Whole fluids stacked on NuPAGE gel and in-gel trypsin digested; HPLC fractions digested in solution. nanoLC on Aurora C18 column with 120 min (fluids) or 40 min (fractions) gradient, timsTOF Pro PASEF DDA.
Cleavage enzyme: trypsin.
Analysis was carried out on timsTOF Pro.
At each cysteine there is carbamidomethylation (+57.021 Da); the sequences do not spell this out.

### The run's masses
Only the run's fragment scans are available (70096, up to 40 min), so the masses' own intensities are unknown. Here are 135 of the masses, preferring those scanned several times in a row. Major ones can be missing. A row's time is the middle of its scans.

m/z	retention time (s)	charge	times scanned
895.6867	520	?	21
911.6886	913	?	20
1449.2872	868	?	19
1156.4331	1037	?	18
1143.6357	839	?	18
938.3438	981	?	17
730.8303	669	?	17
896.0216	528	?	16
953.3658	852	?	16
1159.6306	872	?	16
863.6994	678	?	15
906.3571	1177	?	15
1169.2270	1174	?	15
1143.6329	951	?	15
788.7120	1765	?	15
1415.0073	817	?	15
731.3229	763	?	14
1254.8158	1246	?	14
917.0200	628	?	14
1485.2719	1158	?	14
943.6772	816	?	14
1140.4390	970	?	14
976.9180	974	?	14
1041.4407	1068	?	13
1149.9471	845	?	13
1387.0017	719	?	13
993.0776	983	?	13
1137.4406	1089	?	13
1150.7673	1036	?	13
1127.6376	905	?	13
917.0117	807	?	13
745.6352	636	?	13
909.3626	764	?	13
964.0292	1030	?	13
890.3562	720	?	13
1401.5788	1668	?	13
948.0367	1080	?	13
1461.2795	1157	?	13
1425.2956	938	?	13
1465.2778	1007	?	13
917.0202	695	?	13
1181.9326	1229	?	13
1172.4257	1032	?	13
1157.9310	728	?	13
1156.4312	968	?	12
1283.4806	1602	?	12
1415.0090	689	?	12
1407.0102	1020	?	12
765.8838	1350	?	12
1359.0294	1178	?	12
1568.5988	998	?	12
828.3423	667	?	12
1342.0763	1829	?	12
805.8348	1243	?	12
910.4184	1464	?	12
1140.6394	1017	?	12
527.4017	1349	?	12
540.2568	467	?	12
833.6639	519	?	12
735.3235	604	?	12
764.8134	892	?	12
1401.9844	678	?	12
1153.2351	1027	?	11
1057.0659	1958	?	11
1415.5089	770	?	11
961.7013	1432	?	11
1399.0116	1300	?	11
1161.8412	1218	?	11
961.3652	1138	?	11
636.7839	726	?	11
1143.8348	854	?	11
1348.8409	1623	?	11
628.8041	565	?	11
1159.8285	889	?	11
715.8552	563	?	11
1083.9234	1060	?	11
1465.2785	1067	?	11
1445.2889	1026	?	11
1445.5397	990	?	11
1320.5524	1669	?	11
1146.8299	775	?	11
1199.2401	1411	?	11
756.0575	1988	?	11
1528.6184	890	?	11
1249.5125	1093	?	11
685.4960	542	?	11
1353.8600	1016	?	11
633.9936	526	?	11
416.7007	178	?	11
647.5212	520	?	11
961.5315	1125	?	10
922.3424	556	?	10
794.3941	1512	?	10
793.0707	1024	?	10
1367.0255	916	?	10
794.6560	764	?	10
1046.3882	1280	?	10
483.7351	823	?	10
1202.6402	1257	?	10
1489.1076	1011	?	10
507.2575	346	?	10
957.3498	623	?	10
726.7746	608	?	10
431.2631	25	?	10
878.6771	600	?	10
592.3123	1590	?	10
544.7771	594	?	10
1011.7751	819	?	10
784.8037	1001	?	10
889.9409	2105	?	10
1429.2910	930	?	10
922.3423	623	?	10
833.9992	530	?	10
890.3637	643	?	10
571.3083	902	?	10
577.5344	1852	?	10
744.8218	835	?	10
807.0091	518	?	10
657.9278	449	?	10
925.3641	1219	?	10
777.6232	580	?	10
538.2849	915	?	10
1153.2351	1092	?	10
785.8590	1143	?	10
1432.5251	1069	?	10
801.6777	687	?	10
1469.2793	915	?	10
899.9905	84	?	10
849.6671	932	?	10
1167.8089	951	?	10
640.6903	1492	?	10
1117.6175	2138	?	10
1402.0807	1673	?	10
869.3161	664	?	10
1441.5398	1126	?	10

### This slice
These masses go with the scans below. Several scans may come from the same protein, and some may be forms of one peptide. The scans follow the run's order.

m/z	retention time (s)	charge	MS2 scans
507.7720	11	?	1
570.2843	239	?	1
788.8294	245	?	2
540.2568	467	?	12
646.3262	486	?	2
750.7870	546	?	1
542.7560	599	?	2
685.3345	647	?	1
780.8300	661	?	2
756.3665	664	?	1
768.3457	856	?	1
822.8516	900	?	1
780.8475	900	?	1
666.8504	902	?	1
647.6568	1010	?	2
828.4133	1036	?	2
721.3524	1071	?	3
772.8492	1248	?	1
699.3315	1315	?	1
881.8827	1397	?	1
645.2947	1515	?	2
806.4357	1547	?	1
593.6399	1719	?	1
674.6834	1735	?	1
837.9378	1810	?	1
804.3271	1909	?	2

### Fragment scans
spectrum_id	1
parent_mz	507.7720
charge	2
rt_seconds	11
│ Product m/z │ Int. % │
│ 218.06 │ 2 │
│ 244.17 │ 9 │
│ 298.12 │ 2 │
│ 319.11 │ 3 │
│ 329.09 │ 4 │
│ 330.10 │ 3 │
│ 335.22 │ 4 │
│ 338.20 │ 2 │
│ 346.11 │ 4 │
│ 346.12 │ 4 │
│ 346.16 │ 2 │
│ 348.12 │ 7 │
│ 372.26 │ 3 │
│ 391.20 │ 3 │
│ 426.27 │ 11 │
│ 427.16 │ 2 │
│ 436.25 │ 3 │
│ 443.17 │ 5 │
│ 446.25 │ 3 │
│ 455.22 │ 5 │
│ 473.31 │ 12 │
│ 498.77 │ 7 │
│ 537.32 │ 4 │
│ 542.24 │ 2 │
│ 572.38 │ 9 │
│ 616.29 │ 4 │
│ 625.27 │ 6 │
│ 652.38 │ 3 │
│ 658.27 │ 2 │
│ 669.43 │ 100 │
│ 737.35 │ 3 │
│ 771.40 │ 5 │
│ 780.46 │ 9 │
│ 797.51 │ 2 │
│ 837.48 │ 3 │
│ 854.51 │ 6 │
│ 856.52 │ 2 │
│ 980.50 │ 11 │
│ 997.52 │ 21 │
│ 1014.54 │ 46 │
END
Hits: {"CGQPVTKPK": 0.99}
From: Plasminogen (A0A8C7VDQ1, Oncorhynchus mykiss)
Fragment annotation: 218.06 is b2, 244.17 is y2, 329.09 is b3-NH3, 335.22 is y6 2+, 346.12 is b3, 372.26 is y3, 426.27 is int(PVTK), 443.17 is b4, 473.31 is y4, 498.77 is precursor-H2O 2+, 542.24 is b5, 572.38 is y5, 625.27 is b6-H2O, 669.43 is y6, 780.46 is y7-NH3, 837.48 is y8-NH3, 854.51 is y8, 1014.54 is precursor

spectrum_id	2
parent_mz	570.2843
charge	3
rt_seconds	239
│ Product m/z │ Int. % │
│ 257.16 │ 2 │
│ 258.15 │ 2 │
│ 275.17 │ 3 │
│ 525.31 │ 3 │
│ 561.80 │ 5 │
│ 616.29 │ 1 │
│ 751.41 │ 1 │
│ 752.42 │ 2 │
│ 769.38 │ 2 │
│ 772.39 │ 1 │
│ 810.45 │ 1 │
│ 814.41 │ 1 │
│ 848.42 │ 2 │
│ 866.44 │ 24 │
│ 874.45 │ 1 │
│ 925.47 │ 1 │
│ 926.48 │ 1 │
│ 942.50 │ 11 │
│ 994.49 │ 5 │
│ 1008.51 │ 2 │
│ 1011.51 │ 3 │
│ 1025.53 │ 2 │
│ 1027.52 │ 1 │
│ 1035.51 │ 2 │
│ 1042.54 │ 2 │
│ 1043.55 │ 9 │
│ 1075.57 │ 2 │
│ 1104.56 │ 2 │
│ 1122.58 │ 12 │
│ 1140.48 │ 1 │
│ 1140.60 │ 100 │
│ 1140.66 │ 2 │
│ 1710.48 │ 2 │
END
Hits: {"[-17.0265]-QSFLQPAEGQGLHGTR": 0.60}
From: Tyrosine-protein phosphatase non-receptor type 23 (ptpn23a, A0A8C9YZK7, Sander lucioperca), if the peptide is right
Fragment annotation: 561.80 is y11 2+, 1008.51 is y10-NH3, 1025.53 is y10, 1104.56 is y11-H2O, 1122.58 is y11

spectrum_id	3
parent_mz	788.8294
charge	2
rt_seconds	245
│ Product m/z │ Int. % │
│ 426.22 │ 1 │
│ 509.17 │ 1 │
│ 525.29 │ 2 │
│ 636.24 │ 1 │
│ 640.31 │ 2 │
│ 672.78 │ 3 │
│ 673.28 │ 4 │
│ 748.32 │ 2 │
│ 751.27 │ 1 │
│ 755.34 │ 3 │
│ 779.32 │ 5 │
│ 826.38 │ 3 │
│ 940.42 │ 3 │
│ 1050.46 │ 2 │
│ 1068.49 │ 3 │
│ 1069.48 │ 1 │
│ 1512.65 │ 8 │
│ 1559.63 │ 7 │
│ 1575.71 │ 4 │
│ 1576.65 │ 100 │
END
Hits: {"TMM[+15.9949]EQNADDVHNR": 0.95}
From: Apolipoprotein E (apoe, A0A8K9XM43, Oncorhynchus mykiss)
Fragment annotation: 426.22 is y3, 509.17 is b4, 525.29 is y4, 636.24 is b11-NH3 2+, 640.31 is y5, 672.78 is y11 2+, 673.28 is y11 2+ isotope, 751.27 is b6, 755.34 is y6, 826.38 is y7, 940.42 is y8, 1050.46 is y9-H2O, 1068.49 is y9, 1576.65 is precursor

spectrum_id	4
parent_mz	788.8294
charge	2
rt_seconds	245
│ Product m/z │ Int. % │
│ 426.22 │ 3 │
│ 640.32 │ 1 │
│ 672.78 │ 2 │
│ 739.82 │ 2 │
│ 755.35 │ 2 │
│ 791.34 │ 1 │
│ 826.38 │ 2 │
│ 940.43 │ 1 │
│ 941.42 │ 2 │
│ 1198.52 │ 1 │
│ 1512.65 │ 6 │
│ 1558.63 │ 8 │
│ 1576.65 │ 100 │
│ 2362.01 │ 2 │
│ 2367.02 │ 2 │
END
Same precursor as scan 3 and at about the same time. Shared peaks include scan 3's y3, y5, y6, y7, y8 and y11 2+.
Hits: {"TMM[+15.9949]EQNADDVHNR": 0.85}
From: Apolipoprotein E (apoe, A0A8K9XM43, Oncorhynchus mykiss)
Fragment annotation: 426.22 is y3, 640.32 is y5, 672.78 is y11 2+, 755.35 is y6, 826.38 is y7, 940.43 is y8, 1576.65 is precursor

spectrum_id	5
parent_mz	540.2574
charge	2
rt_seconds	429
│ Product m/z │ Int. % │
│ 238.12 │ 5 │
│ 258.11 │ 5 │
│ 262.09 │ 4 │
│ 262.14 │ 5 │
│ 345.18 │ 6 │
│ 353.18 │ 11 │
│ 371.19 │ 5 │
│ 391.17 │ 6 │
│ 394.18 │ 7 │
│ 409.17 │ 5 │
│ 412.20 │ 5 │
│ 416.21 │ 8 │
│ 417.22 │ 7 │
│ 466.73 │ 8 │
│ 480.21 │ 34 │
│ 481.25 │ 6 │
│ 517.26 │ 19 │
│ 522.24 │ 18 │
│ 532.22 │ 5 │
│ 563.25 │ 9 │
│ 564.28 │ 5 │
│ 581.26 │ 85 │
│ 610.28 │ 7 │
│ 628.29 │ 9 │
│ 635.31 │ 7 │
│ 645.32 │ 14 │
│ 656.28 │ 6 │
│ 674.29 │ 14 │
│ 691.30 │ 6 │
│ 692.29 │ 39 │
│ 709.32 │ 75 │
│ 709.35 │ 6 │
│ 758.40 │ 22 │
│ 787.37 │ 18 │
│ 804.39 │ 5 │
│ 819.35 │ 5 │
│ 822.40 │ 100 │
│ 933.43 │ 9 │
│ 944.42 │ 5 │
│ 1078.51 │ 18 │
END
Hits: {"EQLQTAM[+15.9949]DK": 0.99}
From: Apolipoprotein E (apoe, A0A8K9XM43, Oncorhynchus mykiss)
Fragment annotation: 258.11 is b2, 262.14 is y2, 345.18 is y3-CH4SO, 353.18 is b3-H2O, 371.19 is b3, 391.17 is y3-H2O, 409.17 is y3, 416.21 is y4-CH4SO, 466.73 is y8-H2O 2+, 480.21 is y4, 481.25 is b4-H2O, 563.25 is y5-H2O, 581.26 is y5, 645.32 is y6-CH4SO, 691.30 is y6-H2O, 692.29 is y6-NH3, 709.32 is y6, 758.40 is y7-CH4SO, 804.39 is y7-H2O, 822.40 is y7, 933.43 is y8-NH3

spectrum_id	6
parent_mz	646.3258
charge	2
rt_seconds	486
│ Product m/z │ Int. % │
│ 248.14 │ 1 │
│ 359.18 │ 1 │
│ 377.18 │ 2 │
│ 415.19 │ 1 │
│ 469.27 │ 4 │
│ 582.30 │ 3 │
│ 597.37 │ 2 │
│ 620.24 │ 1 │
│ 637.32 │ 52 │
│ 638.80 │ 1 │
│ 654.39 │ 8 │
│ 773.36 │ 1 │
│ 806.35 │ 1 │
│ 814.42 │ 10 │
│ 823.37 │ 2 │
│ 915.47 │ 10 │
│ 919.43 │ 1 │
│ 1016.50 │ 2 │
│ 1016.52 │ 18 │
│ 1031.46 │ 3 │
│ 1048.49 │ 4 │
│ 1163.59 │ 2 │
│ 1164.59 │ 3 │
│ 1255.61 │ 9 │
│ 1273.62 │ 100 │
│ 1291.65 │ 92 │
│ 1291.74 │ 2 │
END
Hits: {"QFTTCGKPQPK": 0.99}
From: trypsin (GSONMT00022621001, A0A060X0D1, Oncorhynchus mykiss)
Fragment annotation: 248.14 is a2, 377.18 is b3, 469.27 is y4, 582.30 is y10 2+, 597.37 is y5, 637.32 is precursor-H2O 2+, 654.39 is y6, 806.35 is b7-NH3, 814.42 is y7, 823.37 is b7, 915.47 is y8, 1016.52 is y9, 1031.46 is b9-NH3, 1048.49 is b9, 1163.59 is y10, 1164.59 is y10 isotope, 1291.65 is precursor

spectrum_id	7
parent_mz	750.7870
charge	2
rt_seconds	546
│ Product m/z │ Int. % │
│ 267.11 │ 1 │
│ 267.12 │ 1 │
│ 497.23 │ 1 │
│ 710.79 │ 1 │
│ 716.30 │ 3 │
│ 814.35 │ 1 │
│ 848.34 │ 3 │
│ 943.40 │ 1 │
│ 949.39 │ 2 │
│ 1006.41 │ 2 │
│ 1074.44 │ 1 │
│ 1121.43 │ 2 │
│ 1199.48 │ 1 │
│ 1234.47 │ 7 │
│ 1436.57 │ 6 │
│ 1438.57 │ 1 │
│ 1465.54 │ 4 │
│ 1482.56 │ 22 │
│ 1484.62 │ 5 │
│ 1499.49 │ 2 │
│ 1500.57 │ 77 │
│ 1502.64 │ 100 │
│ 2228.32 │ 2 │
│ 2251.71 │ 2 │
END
Hits: {"EHCMEM[+15.9949]NYGASR": 0.90}
From: C-type lectin domain-containing protein (A0A8C7SUV9, Oncorhynchus mykiss)
Fragment annotation: 267.11 is b2, 814.35 is y7, 943.40 is y8, 1074.44 is y9, 1234.47 is y10, 1500.57 is precursor

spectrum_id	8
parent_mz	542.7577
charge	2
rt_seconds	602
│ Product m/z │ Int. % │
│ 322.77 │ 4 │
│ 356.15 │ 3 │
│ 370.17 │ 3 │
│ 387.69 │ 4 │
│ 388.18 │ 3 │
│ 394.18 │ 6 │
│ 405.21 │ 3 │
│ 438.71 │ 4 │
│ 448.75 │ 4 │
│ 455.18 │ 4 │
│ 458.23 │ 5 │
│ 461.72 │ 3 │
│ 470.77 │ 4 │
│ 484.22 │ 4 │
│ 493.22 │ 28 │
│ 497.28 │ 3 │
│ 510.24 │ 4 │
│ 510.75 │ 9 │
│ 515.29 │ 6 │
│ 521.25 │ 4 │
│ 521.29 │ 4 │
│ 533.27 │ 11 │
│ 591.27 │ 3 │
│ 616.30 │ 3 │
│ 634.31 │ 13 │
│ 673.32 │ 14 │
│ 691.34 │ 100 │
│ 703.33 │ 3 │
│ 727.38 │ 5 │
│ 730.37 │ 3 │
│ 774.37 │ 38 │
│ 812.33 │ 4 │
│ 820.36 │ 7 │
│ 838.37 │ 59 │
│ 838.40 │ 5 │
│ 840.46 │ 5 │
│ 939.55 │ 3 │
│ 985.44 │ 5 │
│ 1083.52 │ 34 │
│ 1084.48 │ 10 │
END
Hits: {"VFM[+15.9949]GTQTER": 0.99}
From: Plasminogen (A0A8C7VDQ1, Oncorhynchus mykiss)
Fragment annotation: 388.18 is y3-NH3, 394.18 is b3, 405.21 is y3, 484.22 is y8-H2O 2+, 493.22 is y8 2+, 533.27 is y4, 616.30 is y5-H2O, 634.31 is y5, 673.32 is y6-H2O, 691.34 is y6, 774.37 is y7-CH4SO, 820.36 is y7-H2O, 838.37 is y7, 985.44 is y8

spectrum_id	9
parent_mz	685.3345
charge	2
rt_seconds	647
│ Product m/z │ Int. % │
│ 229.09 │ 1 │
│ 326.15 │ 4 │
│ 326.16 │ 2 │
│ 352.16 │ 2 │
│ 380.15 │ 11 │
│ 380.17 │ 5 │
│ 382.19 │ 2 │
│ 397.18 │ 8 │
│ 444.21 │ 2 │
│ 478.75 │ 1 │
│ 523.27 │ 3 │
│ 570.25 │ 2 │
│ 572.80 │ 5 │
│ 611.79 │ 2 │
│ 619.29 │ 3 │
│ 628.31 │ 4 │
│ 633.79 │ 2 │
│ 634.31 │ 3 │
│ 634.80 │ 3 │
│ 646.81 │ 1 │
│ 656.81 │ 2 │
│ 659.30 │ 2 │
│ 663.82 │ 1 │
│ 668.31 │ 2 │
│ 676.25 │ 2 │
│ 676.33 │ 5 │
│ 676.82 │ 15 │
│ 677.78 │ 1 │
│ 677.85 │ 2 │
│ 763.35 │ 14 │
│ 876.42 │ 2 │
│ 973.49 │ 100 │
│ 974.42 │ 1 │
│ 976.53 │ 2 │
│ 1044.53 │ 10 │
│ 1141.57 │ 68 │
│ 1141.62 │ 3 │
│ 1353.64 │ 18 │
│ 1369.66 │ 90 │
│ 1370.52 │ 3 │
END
Hits: {"NNPAPISGGSHYR": 0.99}
From: Fibrinogen beta chain (A0A8K9V6N8, Oncorhynchus mykiss)
Fragment annotation: 229.09 is b2, 326.15 is b3, 380.15 is b4-NH3, 397.18 is b4, 619.29 is y5, 628.31 is y12 2+, 659.30 is y6-NH3, 676.33 is y6, 676.82 is precursor-NH3 2+, 763.35 is y7, 876.42 is y8, 973.49 is y9, 1044.53 is y10, 1141.57 is y11

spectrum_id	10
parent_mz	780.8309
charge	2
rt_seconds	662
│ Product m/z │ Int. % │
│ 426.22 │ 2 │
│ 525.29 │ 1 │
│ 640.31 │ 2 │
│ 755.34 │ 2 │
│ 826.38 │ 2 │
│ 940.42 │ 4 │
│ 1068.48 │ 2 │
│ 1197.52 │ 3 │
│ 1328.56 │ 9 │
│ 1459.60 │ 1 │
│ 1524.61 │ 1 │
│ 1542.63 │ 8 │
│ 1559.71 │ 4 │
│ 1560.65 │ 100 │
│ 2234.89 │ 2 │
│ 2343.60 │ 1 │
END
Compared with scan 3, this peptide measures about 16.00 Da lighter. The peaks in common include that scan's y3, y4, y5, y6, y7, y8 and y9.
Hits: {"TMMEQNADDVHNR": 0.99}
From: Apolipoprotein E (apoe, A0A8K9XM43, Oncorhynchus mykiss)
Fragment annotation: 426.22 is y3, 525.29 is y4, 640.31 is y5, 755.34 is y6, 826.38 is y7, 940.42 is y8, 1068.48 is y9, 1197.52 is y10, 1328.56 is y11, 1459.60 is y12, 1560.65 is precursor

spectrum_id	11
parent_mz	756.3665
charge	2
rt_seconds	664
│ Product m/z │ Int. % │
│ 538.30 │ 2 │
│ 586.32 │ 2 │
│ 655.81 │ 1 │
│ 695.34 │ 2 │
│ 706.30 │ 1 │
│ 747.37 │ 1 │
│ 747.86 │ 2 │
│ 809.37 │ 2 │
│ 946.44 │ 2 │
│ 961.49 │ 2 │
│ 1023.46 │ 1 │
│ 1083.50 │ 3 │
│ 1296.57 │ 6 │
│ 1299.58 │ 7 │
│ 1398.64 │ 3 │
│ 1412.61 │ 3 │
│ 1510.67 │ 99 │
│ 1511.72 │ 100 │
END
Hits: {"IVSEHHNIYEDR": 0.90}
From: Hemagglutinin/amebocyte aggregation factor-like (LOC110490393, A0A8K9Y5J1, Oncorhynchus mykiss)
Fragment annotation: 695.34 is y5, 747.37 is precursor-H2O 2+, 747.86 is precursor-NH3 2+, 809.37 is y6, 946.44 is y7, 1083.50 is y8, 1299.58 is y10, 1398.64 is y11, 1511.72 is precursor

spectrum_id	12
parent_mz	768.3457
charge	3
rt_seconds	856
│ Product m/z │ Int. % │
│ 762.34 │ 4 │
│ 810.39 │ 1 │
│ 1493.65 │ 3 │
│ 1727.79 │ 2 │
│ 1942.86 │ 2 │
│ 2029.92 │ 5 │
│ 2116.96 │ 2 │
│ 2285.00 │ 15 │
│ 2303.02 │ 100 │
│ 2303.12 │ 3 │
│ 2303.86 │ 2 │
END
Hits: {"WSSQSPHQHASFNPESHPDK": 0.60}
From: Plasminogen (A0A8C7VDQ1, Oncorhynchus mykiss), if the peptide is right
Fragment annotation: 762.34 is precursor-H2O 3+, 1727.79 is y15, 1942.86 is y17, 2029.92 is y18, 2116.96 is y19, 2303.02 is precursor

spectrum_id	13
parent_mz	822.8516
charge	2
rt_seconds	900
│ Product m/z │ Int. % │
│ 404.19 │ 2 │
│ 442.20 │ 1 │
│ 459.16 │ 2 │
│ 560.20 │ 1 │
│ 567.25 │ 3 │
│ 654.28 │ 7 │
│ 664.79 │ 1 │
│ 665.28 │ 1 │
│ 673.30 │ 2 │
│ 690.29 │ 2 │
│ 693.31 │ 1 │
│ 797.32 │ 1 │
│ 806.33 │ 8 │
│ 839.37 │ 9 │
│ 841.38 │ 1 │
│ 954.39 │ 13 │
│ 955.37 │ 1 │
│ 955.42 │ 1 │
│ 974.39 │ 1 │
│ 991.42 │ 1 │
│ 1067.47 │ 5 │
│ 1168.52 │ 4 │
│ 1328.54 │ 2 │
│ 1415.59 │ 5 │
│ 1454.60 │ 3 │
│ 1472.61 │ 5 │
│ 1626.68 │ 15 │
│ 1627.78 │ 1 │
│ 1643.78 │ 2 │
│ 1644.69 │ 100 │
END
Hits: {"TAGSCTLDGQSYNDR": 0.99}
From: Collagen 1a1 (col1a1, A0A8C7R226, Oncorhynchus mykiss)
Fragment annotation: 404.19 is y3, 459.16 is b5-H2O, 560.20 is b6-H2O, 567.25 is y4, 654.28 is y5, 664.79 is y11 2+, 665.28 is y11 2+ isotope, 673.30 is b7-H2O, 806.33 is b8, 839.37 is y7, 954.39 is y8, 974.39 is b10-NH3, 991.42 is b10, 1067.47 is y9, 1168.52 is y10, 1328.54 is y11, 1415.59 is y12, 1454.60 is y13-H2O, 1472.61 is y13, 1644.69 is precursor

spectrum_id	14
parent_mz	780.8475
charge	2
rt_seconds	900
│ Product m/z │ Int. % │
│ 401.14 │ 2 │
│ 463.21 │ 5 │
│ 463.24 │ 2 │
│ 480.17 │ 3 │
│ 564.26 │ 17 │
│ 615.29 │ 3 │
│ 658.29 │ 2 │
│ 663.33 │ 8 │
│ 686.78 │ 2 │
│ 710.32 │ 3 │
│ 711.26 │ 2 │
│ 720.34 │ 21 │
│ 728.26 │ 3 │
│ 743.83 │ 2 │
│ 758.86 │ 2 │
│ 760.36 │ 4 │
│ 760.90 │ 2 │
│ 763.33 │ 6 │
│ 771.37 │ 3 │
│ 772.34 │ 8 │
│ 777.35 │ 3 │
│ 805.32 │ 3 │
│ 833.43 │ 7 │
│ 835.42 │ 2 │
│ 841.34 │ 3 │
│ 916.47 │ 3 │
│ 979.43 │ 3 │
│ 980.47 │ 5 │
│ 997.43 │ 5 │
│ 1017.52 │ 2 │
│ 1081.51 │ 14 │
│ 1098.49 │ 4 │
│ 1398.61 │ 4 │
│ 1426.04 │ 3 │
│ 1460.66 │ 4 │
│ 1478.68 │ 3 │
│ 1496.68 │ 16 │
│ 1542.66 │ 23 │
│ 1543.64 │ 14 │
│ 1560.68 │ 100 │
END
Hits: {"GSTSM[+15.9949]TM[+15.9949]LGVTCQR": 0.99}
From: Plasminogen (A0A8C7VDQ1, Oncorhynchus mykiss)
Fragment annotation: 463.21 is y3, 480.17 is b5, 564.26 is y4, 658.29 is y11 2+, 663.33 is y5, 720.34 is y6, 728.26 is b7, 743.83 is y13-NH3 2+, 772.34 is precursor-NH3 2+, 833.43 is y7, 841.34 is b8, 916.47 is y8-CH4SO, 979.43 is b10-H2O, 980.47 is y8, 997.43 is b10, 1081.51 is y9, 1098.49 is b11, 1398.61 is y12-H2O, 1560.68 is precursor

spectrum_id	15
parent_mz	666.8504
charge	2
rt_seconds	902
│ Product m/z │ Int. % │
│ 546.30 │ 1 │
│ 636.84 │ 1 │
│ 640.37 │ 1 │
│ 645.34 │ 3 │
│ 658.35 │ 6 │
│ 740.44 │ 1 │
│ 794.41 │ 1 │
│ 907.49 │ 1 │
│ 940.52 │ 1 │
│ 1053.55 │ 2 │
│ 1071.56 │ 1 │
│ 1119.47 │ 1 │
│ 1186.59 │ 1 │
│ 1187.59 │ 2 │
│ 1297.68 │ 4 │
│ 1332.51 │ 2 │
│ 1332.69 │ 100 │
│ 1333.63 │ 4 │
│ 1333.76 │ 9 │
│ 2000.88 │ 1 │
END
Hits: {"IREQLQTAMDK": 0.90}
From: Apolipoprotein E (apoe, A0A8K9XM43, Oncorhynchus mykiss)
Fragment annotation: 640.37 is b5, 940.52 is b8, 1053.55 is b9-H2O, 1071.56 is b9, 1186.59 is b10, 1332.69 is precursor

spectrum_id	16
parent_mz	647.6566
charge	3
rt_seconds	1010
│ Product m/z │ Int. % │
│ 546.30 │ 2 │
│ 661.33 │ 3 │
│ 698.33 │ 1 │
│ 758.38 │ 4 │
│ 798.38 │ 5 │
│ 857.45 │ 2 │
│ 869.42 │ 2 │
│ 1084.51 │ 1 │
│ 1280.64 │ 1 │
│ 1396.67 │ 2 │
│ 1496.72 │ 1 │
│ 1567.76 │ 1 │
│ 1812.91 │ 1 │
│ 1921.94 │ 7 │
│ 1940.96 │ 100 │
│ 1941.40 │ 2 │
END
Hits: {"ERVEPFVSQAHDTAAQR": 0.99}
From: Apolipoprotein E (apoe, A0A8K9XM43, Oncorhynchus mykiss)
Fragment annotation: 546.30 is y5, 661.33 is y6, 698.33 is b12 2+, 758.38 is b6, 798.38 is y7, 857.45 is b7, 869.42 is y8, 1084.51 is y10, 1280.64 is b11, 1496.72 is b13, 1567.76 is b14, 1940.96 is precursor

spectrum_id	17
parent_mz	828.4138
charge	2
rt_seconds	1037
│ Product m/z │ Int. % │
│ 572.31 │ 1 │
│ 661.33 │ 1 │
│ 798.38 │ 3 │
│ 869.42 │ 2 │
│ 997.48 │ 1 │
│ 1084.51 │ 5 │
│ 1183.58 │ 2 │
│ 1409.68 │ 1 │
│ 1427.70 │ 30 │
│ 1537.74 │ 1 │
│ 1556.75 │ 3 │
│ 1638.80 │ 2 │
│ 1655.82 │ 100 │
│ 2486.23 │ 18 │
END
Compared with scan 16, the neutral mass is about 285.13 Da lighter. Shared peaks include that scan's y6, y7, y8 and y10. Shifted by that mass: that scan's b7 to 572.31 (b5 here).
Hits: {"VEPFVSQAHDTAAQR": 0.99}
From: Apolipoprotein E (apoe, A0A8K9XM43, Oncorhynchus mykiss)
Fragment annotation: 572.31 is b5, 661.33 is y6, 798.38 is y7, 869.42 is y8, 997.48 is y9, 1084.51 is y10, 1183.58 is y11, 1409.68 is y13-H2O, 1427.70 is y13, 1556.75 is y14, 1655.82 is precursor

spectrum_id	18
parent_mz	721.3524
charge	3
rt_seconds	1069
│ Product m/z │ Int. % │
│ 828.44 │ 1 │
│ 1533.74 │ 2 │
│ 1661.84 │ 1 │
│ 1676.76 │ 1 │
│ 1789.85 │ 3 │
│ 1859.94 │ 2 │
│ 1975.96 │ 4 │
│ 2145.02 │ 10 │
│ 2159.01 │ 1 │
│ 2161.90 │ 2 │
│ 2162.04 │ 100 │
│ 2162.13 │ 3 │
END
Hits: {"WDAQKPHNHGYSPSALPEK": 0.90}
From: Plasminogen (A0A8C7VDQ1, Oncorhynchus mykiss)
Fragment annotation: 828.44 is y8, 1533.74 is y14, 1661.84 is y15, 1676.76 is b15, 1789.85 is b16, 1975.96 is y18, 2162.04 is precursor

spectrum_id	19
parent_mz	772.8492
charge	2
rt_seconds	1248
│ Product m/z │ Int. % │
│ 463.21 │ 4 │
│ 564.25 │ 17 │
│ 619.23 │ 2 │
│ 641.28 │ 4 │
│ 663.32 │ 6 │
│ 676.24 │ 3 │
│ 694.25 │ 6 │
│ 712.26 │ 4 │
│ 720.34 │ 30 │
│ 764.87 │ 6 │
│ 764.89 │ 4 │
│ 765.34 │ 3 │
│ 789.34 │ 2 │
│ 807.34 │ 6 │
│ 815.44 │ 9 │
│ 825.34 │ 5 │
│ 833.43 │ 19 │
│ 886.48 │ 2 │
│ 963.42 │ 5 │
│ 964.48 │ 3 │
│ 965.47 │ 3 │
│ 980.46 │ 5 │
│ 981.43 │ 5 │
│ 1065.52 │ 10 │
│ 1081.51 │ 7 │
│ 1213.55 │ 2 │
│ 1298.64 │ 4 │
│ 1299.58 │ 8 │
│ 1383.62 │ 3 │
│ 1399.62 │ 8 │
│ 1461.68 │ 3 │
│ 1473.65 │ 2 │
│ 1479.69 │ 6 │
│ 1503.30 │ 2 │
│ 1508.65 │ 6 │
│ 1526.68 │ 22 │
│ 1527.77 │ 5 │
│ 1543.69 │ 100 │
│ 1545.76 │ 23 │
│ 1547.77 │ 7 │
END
Relative to scan 14, the neutral mass is about 16.00 Da lighter. Recurring here: that scan's y3, y4, y5, y6, y7, y8 and y9. Moved by the same mass: scan 14's b7 to 712.26, b8 to 825.34, b10 to 981.43.
Hits: {"GSTSMTM[+15.9949]LGVTCQR": 0.60, "GSTSM[+15.9949]TMLGVTCQR": 0.40}
From: Plasminogen (A0A8C7VDQ1, Oncorhynchus mykiss)
Fragment annotation under the best match: 463.21 is y3, 564.25 is y4, 641.28 is y11-H2O 2+, 663.32 is y5, 694.25 is b7-H2O, 712.26 is b7, 720.34 is y6, 807.34 is b8-H2O, 825.34 is b8, 833.43 is y7, 963.42 is b10-H2O, 980.46 is y8, 981.43 is b10, 1081.51 is y9, 1299.58 is y11, 1383.62 is y12-NH3

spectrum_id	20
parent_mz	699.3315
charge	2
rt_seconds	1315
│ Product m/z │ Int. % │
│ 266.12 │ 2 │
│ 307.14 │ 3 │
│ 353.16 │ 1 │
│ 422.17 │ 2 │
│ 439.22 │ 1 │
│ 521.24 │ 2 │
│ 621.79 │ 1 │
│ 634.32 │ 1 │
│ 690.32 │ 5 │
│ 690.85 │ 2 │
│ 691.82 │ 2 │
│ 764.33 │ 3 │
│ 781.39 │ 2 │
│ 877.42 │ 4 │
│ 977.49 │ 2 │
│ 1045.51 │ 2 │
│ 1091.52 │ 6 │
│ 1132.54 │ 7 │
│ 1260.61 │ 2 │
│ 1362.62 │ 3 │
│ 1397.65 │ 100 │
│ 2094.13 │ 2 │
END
Hits: {"ASQSFLFYFCK": 0.90}
From: Exocyst complex component 1 (Exoc1, A0AAD8LUQ5, Acipenser oxyrinchus)
Fragment annotation: 307.14 is y2, 439.22 is y6 2+, 521.24 is b5, 634.32 is b6, 690.32 is precursor-H2O 2+, 764.33 is y5, 781.39 is b7, 877.42 is y6, 1091.52 is b9, 1397.65 is precursor

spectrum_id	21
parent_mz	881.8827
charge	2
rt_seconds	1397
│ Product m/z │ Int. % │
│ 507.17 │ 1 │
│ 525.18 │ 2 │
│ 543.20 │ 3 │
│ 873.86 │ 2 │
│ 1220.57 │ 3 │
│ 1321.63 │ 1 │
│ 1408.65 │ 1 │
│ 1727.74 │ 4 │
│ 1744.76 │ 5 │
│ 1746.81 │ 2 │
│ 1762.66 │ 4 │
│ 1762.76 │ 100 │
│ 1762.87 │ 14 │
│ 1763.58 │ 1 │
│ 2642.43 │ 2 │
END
Hits: {"GHCSTPGEYWLGNER": 0.60}
From: Fibrinogen beta chain (A0A8K9V6N8, Oncorhynchus mykiss), if the peptide is right
Fragment annotation: 525.18 is b5-H2O, 543.20 is b5, 1220.57 is y10, 1321.63 is y11, 1408.65 is y12, 1762.76 is precursor

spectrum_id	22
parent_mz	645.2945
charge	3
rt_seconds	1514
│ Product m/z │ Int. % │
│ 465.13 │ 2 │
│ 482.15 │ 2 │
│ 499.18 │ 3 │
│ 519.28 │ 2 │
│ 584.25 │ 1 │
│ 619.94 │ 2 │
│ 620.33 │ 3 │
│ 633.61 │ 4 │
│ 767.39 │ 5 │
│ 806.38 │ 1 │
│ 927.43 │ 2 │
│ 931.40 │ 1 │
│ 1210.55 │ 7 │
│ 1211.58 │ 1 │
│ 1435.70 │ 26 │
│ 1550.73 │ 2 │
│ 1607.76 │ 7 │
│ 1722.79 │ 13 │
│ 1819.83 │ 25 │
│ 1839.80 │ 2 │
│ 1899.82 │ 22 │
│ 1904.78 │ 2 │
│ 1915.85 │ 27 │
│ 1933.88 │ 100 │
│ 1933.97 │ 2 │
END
Hits: {"NPDGDPKPWCFTTSPSK": 0.99}
From: Plasminogen (A0A8C7VDQ1, Oncorhynchus mykiss)
Fragment annotation: 482.15 is b5-NH3, 499.18 is b5, 519.28 is y5, 584.25 is b10 2+, 620.33 is y6, 767.39 is y7, 927.43 is y8, 1210.55 is y10, 1435.70 is y12, 1550.73 is y13, 1607.76 is y14, 1722.79 is y15, 1819.83 is y16, 1933.88 is precursor

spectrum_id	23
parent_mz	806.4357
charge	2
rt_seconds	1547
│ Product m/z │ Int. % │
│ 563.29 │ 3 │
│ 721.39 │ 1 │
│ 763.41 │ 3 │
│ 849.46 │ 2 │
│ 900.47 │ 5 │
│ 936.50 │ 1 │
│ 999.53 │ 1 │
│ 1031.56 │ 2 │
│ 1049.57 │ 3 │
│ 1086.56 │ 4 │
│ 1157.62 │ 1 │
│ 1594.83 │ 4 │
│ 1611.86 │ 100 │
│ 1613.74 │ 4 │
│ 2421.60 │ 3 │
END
Hits: {"LGGNLASVHSLPQYR": 0.99}
From: C-type lectin domain-containing protein (A0A8C7SUV9, Oncorhynchus mykiss)
Fragment annotation: 563.29 is y4, 721.39 is y13 2+, 763.41 is y6, 849.46 is b9, 900.47 is y7, 936.50 is b10, 999.53 is y8, 1031.56 is b11-H2O, 1049.57 is b11, 1086.56 is y9, 1157.62 is y10, 1611.86 is precursor

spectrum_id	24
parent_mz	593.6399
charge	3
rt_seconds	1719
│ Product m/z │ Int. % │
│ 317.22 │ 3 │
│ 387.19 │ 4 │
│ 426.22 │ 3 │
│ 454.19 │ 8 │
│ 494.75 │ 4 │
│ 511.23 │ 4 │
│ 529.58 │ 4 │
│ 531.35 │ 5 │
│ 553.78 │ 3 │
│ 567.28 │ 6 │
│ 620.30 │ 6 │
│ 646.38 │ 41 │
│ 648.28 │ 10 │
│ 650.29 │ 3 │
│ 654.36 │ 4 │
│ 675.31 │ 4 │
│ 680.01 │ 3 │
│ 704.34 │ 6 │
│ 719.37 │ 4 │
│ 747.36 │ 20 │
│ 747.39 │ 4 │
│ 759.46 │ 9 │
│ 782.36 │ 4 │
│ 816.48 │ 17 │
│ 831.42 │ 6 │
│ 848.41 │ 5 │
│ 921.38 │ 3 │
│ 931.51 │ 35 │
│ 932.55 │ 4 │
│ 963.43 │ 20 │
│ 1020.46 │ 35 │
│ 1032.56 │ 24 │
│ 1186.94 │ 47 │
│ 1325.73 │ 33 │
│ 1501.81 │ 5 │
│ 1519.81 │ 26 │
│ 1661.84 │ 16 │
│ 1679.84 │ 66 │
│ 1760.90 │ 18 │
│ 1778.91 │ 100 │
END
Hits: {"VCGHPPVTDGIDTLGLK": 0.99}
From: Beta-2-glycoprotein 1 (APOH, A0A060WFS6, Oncorhynchus mykiss)
Fragment annotation: 317.22 is y3, 387.19 is int(TDGI), 454.19 is b4, 531.35 is y5, 567.28 is b11 2+, 620.30 is a6, 646.38 is y6, 648.28 is b6, 654.36 is y13-H2O 2+, 675.31 is b13 2+, 719.37 is a7, 747.36 is b7, 759.46 is y7, 816.48 is y8, 831.42 is y16-H2O 2+, 848.41 is b8, 931.51 is y9, 963.43 is b9, 1020.46 is b10, 1032.56 is y10, 1325.73 is y13, 1501.81 is y15-H2O, 1519.81 is y15, 1661.84 is y16-H2O, 1679.84 is y16, 1778.91 is precursor

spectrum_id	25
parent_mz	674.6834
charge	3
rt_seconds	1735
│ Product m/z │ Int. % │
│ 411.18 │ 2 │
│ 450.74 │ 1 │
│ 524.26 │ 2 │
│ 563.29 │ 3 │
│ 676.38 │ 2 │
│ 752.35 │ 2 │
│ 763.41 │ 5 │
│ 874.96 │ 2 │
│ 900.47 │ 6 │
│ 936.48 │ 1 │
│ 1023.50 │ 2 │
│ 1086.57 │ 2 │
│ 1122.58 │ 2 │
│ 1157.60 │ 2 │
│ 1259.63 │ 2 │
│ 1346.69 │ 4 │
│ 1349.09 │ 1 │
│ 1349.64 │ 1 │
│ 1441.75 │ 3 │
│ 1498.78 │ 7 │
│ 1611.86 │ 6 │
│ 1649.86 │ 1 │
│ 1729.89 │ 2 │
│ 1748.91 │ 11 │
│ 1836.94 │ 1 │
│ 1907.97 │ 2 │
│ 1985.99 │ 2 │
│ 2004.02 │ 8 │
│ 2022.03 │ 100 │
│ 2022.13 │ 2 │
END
Compared with scan 23, the neutral mass is about 410.17 Da heavier. Shared peaks include scan 23's y4, y6, y7, y9 and y10. Shifted by that mass: that scan's b9 to 1259.63 (b12 here).
Hits: {"CLHLGGNLASVHSLPQYR": 0.99}
From: C-type lectin domain-containing protein (A0A8C7SUV9, Oncorhynchus mykiss)
Fragment annotation: 411.18 is b3, 450.74 is y7 2+, 524.26 is b4, 563.29 is y4, 676.38 is y5, 752.35 is b7, 763.41 is y6, 874.96 is y16 2+, 900.47 is y7, 936.48 is b9, 1023.50 is b10, 1086.57 is y9, 1122.58 is b11, 1157.60 is y10, 1259.63 is b12, 1441.75 is y13, 1498.78 is y14, 1611.86 is y15, 1748.91 is y16, 2022.03 is precursor

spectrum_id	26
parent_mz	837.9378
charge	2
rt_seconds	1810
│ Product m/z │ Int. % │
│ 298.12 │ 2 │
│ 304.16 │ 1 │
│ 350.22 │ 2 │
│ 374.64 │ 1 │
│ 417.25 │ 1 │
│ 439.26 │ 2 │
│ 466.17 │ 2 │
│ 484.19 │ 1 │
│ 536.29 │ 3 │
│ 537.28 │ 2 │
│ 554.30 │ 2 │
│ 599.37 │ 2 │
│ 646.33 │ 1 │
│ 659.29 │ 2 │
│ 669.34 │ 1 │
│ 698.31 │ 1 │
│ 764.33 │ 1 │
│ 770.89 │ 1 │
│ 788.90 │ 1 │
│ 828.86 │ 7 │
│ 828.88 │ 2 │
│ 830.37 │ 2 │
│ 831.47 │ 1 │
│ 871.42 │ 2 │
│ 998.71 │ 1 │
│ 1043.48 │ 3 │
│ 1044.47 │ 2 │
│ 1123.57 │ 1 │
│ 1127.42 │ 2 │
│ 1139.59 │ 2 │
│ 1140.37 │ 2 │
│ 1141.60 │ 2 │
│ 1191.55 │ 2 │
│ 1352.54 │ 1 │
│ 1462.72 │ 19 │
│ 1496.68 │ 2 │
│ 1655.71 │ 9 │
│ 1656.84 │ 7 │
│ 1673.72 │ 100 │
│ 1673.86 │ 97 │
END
Hits: {"VLHGEPVVFYCLNK": 0.90}
From: a variant or close relative of Beta-2-glycoprotein 1 (APOH, A0A060WFS6, Oncorhynchus mykiss)
Fragment annotation: 350.22 is b3, 536.29 is b5, 831.47 is b8, 1123.57 is b10-H2O, 1139.59 is y9, 1141.60 is b10, 1462.72 is y12

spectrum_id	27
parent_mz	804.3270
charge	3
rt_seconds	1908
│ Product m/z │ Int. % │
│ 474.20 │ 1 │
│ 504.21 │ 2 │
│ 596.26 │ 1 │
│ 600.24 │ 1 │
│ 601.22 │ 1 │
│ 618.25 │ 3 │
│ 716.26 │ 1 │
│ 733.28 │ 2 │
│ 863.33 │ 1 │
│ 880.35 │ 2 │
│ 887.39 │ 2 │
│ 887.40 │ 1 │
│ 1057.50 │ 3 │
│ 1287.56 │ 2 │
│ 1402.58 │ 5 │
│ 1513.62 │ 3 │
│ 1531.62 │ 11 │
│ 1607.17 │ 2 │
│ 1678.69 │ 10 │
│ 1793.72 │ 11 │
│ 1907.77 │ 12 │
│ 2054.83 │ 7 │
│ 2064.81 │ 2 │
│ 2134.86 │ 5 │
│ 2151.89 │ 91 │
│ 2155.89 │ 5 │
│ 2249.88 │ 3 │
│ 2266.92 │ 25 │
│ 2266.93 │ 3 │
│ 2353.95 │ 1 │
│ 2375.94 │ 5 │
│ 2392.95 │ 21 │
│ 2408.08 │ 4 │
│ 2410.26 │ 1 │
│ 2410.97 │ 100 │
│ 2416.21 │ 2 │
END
Hits: {"GSDPFNDFEDDDGLGPHNFCR": 0.99}
From: trypsin (GSONMT00022621001, A0A060X0D1, Oncorhynchus mykiss)
Fragment annotation: 474.20 is int(DPFN), 504.21 is b5, 596.26 is y4, 600.24 is b6-H2O, 601.22 is b6-NH3, 618.25 is b6, 716.26 is b7-NH3, 733.28 is b7, 863.33 is b8-NH3, 880.35 is b8, 887.40 is y7, 1057.50 is y9, 1287.56 is y11, 1402.58 is y12, 1513.62 is y13-H2O, 1531.62 is y13, 1678.69 is y14, 1793.72 is y15, 1907.77 is y16, 2054.83 is y17, 2134.86 is y18-NH3, 2151.89 is y18, 2249.88 is y19-NH3, 2266.92 is y19, 2353.95 is y20, 2410.97 is precursor

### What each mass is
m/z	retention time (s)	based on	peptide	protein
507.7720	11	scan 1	CGQPVTKPK	Plasminogen (A0A8C7VDQ1)
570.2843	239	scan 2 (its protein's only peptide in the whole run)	[-17.0265]-QSFLQPAEGQGLHGTR (uncertain)	ptpn23a, if the peptide is right (rests on one peptide)
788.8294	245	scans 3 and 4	TMM[+15.9949]EQNADDVHNR	apoe
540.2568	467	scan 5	EQLQTAM[+15.9949]DK	apoe
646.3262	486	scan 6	QFTTCGKPQPK	trypsin (A0A060X0D1)
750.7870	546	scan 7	EHCMEM[+15.9949]NYGASR	C-type lectin domain-containing protein (A0A8C7SUV9)
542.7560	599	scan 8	VFM[+15.9949]GTQTER	Plasminogen (A0A8C7VDQ1)
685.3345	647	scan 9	NNPAPISGGSHYR	Fibrinogen beta chain (A0A8K9V6N8)
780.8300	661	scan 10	TMMEQNADDVHNR	apoe
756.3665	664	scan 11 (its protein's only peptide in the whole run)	IVSEHHNIYEDR	Hemagglutinin/amebocyte aggregation factor-like (A0A8K9Y5J1) (rests on one peptide)
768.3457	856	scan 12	WSSQSPHQHASFNPESHPDK (uncertain)	Plasminogen (A0A8C7VDQ1), if the peptide is right
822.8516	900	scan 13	TAGSCTLDGQSYNDR	col1a1
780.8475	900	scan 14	GSTSM[+15.9949]TM[+15.9949]LGVTCQR	Plasminogen (A0A8C7VDQ1)
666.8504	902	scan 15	IREQLQTAMDK	apoe
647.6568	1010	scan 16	ERVEPFVSQAHDTAAQR	apoe
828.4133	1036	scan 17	VEPFVSQAHDTAAQR	apoe
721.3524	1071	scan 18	WDAQKPHNHGYSPSALPEK	Plasminogen (A0A8C7VDQ1)
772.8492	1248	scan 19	GSTSMTM[+15.9949]LGVTCQR (site uncertain)	Plasminogen (A0A8C7VDQ1)
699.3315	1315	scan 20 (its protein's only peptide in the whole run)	ASQSFLFYFCK	Exoc1 (rests on one peptide)
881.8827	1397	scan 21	GHCSTPGEYWLGNER (uncertain)	Fibrinogen beta chain (A0A8K9V6N8), if the peptide is right
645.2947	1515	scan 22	NPDGDPKPWCFTTSPSK	Plasminogen (A0A8C7VDQ1)
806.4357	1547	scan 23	LGGNLASVHSLPQYR	C-type lectin domain-containing protein (A0A8C7SUV9)
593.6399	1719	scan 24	VCGHPPVTDGIDTLGLK	APOH
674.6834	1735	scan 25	CLHLGGNLASVHSLPQYR	C-type lectin domain-containing protein (A0A8C7SUV9)
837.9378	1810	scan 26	VLHGEPVVFYCLNK	a variant or close relative of APOH
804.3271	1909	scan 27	GSDPFNDFEDDDGLGPHNFCR	trypsin (A0A060X0D1)

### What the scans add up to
- Scans 1, 8, 14, 18, 19 and 22: 5 peptides of Plasminogen (A0A8C7VDQ1, Oncorhynchus mykiss). These scans cover residues 215-233, 242-258, 503-516, 577-585 and 645-653 of its 821 residues. Scan 12 may belong here too.
- Scans 3, 4, 5, 10, 15, 16 and 17: 5 peptides of Apolipoprotein E (apoe, A0A8K9XM43, Oncorhynchus mykiss). These scans cover residues 142-154, 197-213 and 272-282 of its 288 residues.
- Scans 6 and 27: 2 peptides of trypsin (GSONMT00022621001, A0A060X0D1, Oncorhynchus mykiss). These scans cover residues 488-508 and 619-629 of its 878 residues.
- Scans 7, 23 and 25: 3 peptides of C-type lectin domain-containing protein (A0A8C7SUV9, Oncorhynchus mykiss). These scans cover residues 149-166 and 229-240 of its 259 residues.
- Scans 24 and 26: 2 peptides of Beta-2-glycoprotein 1 (APOH, A0A060WFS6, Oncorhynchus mykiss) or of its close relatives.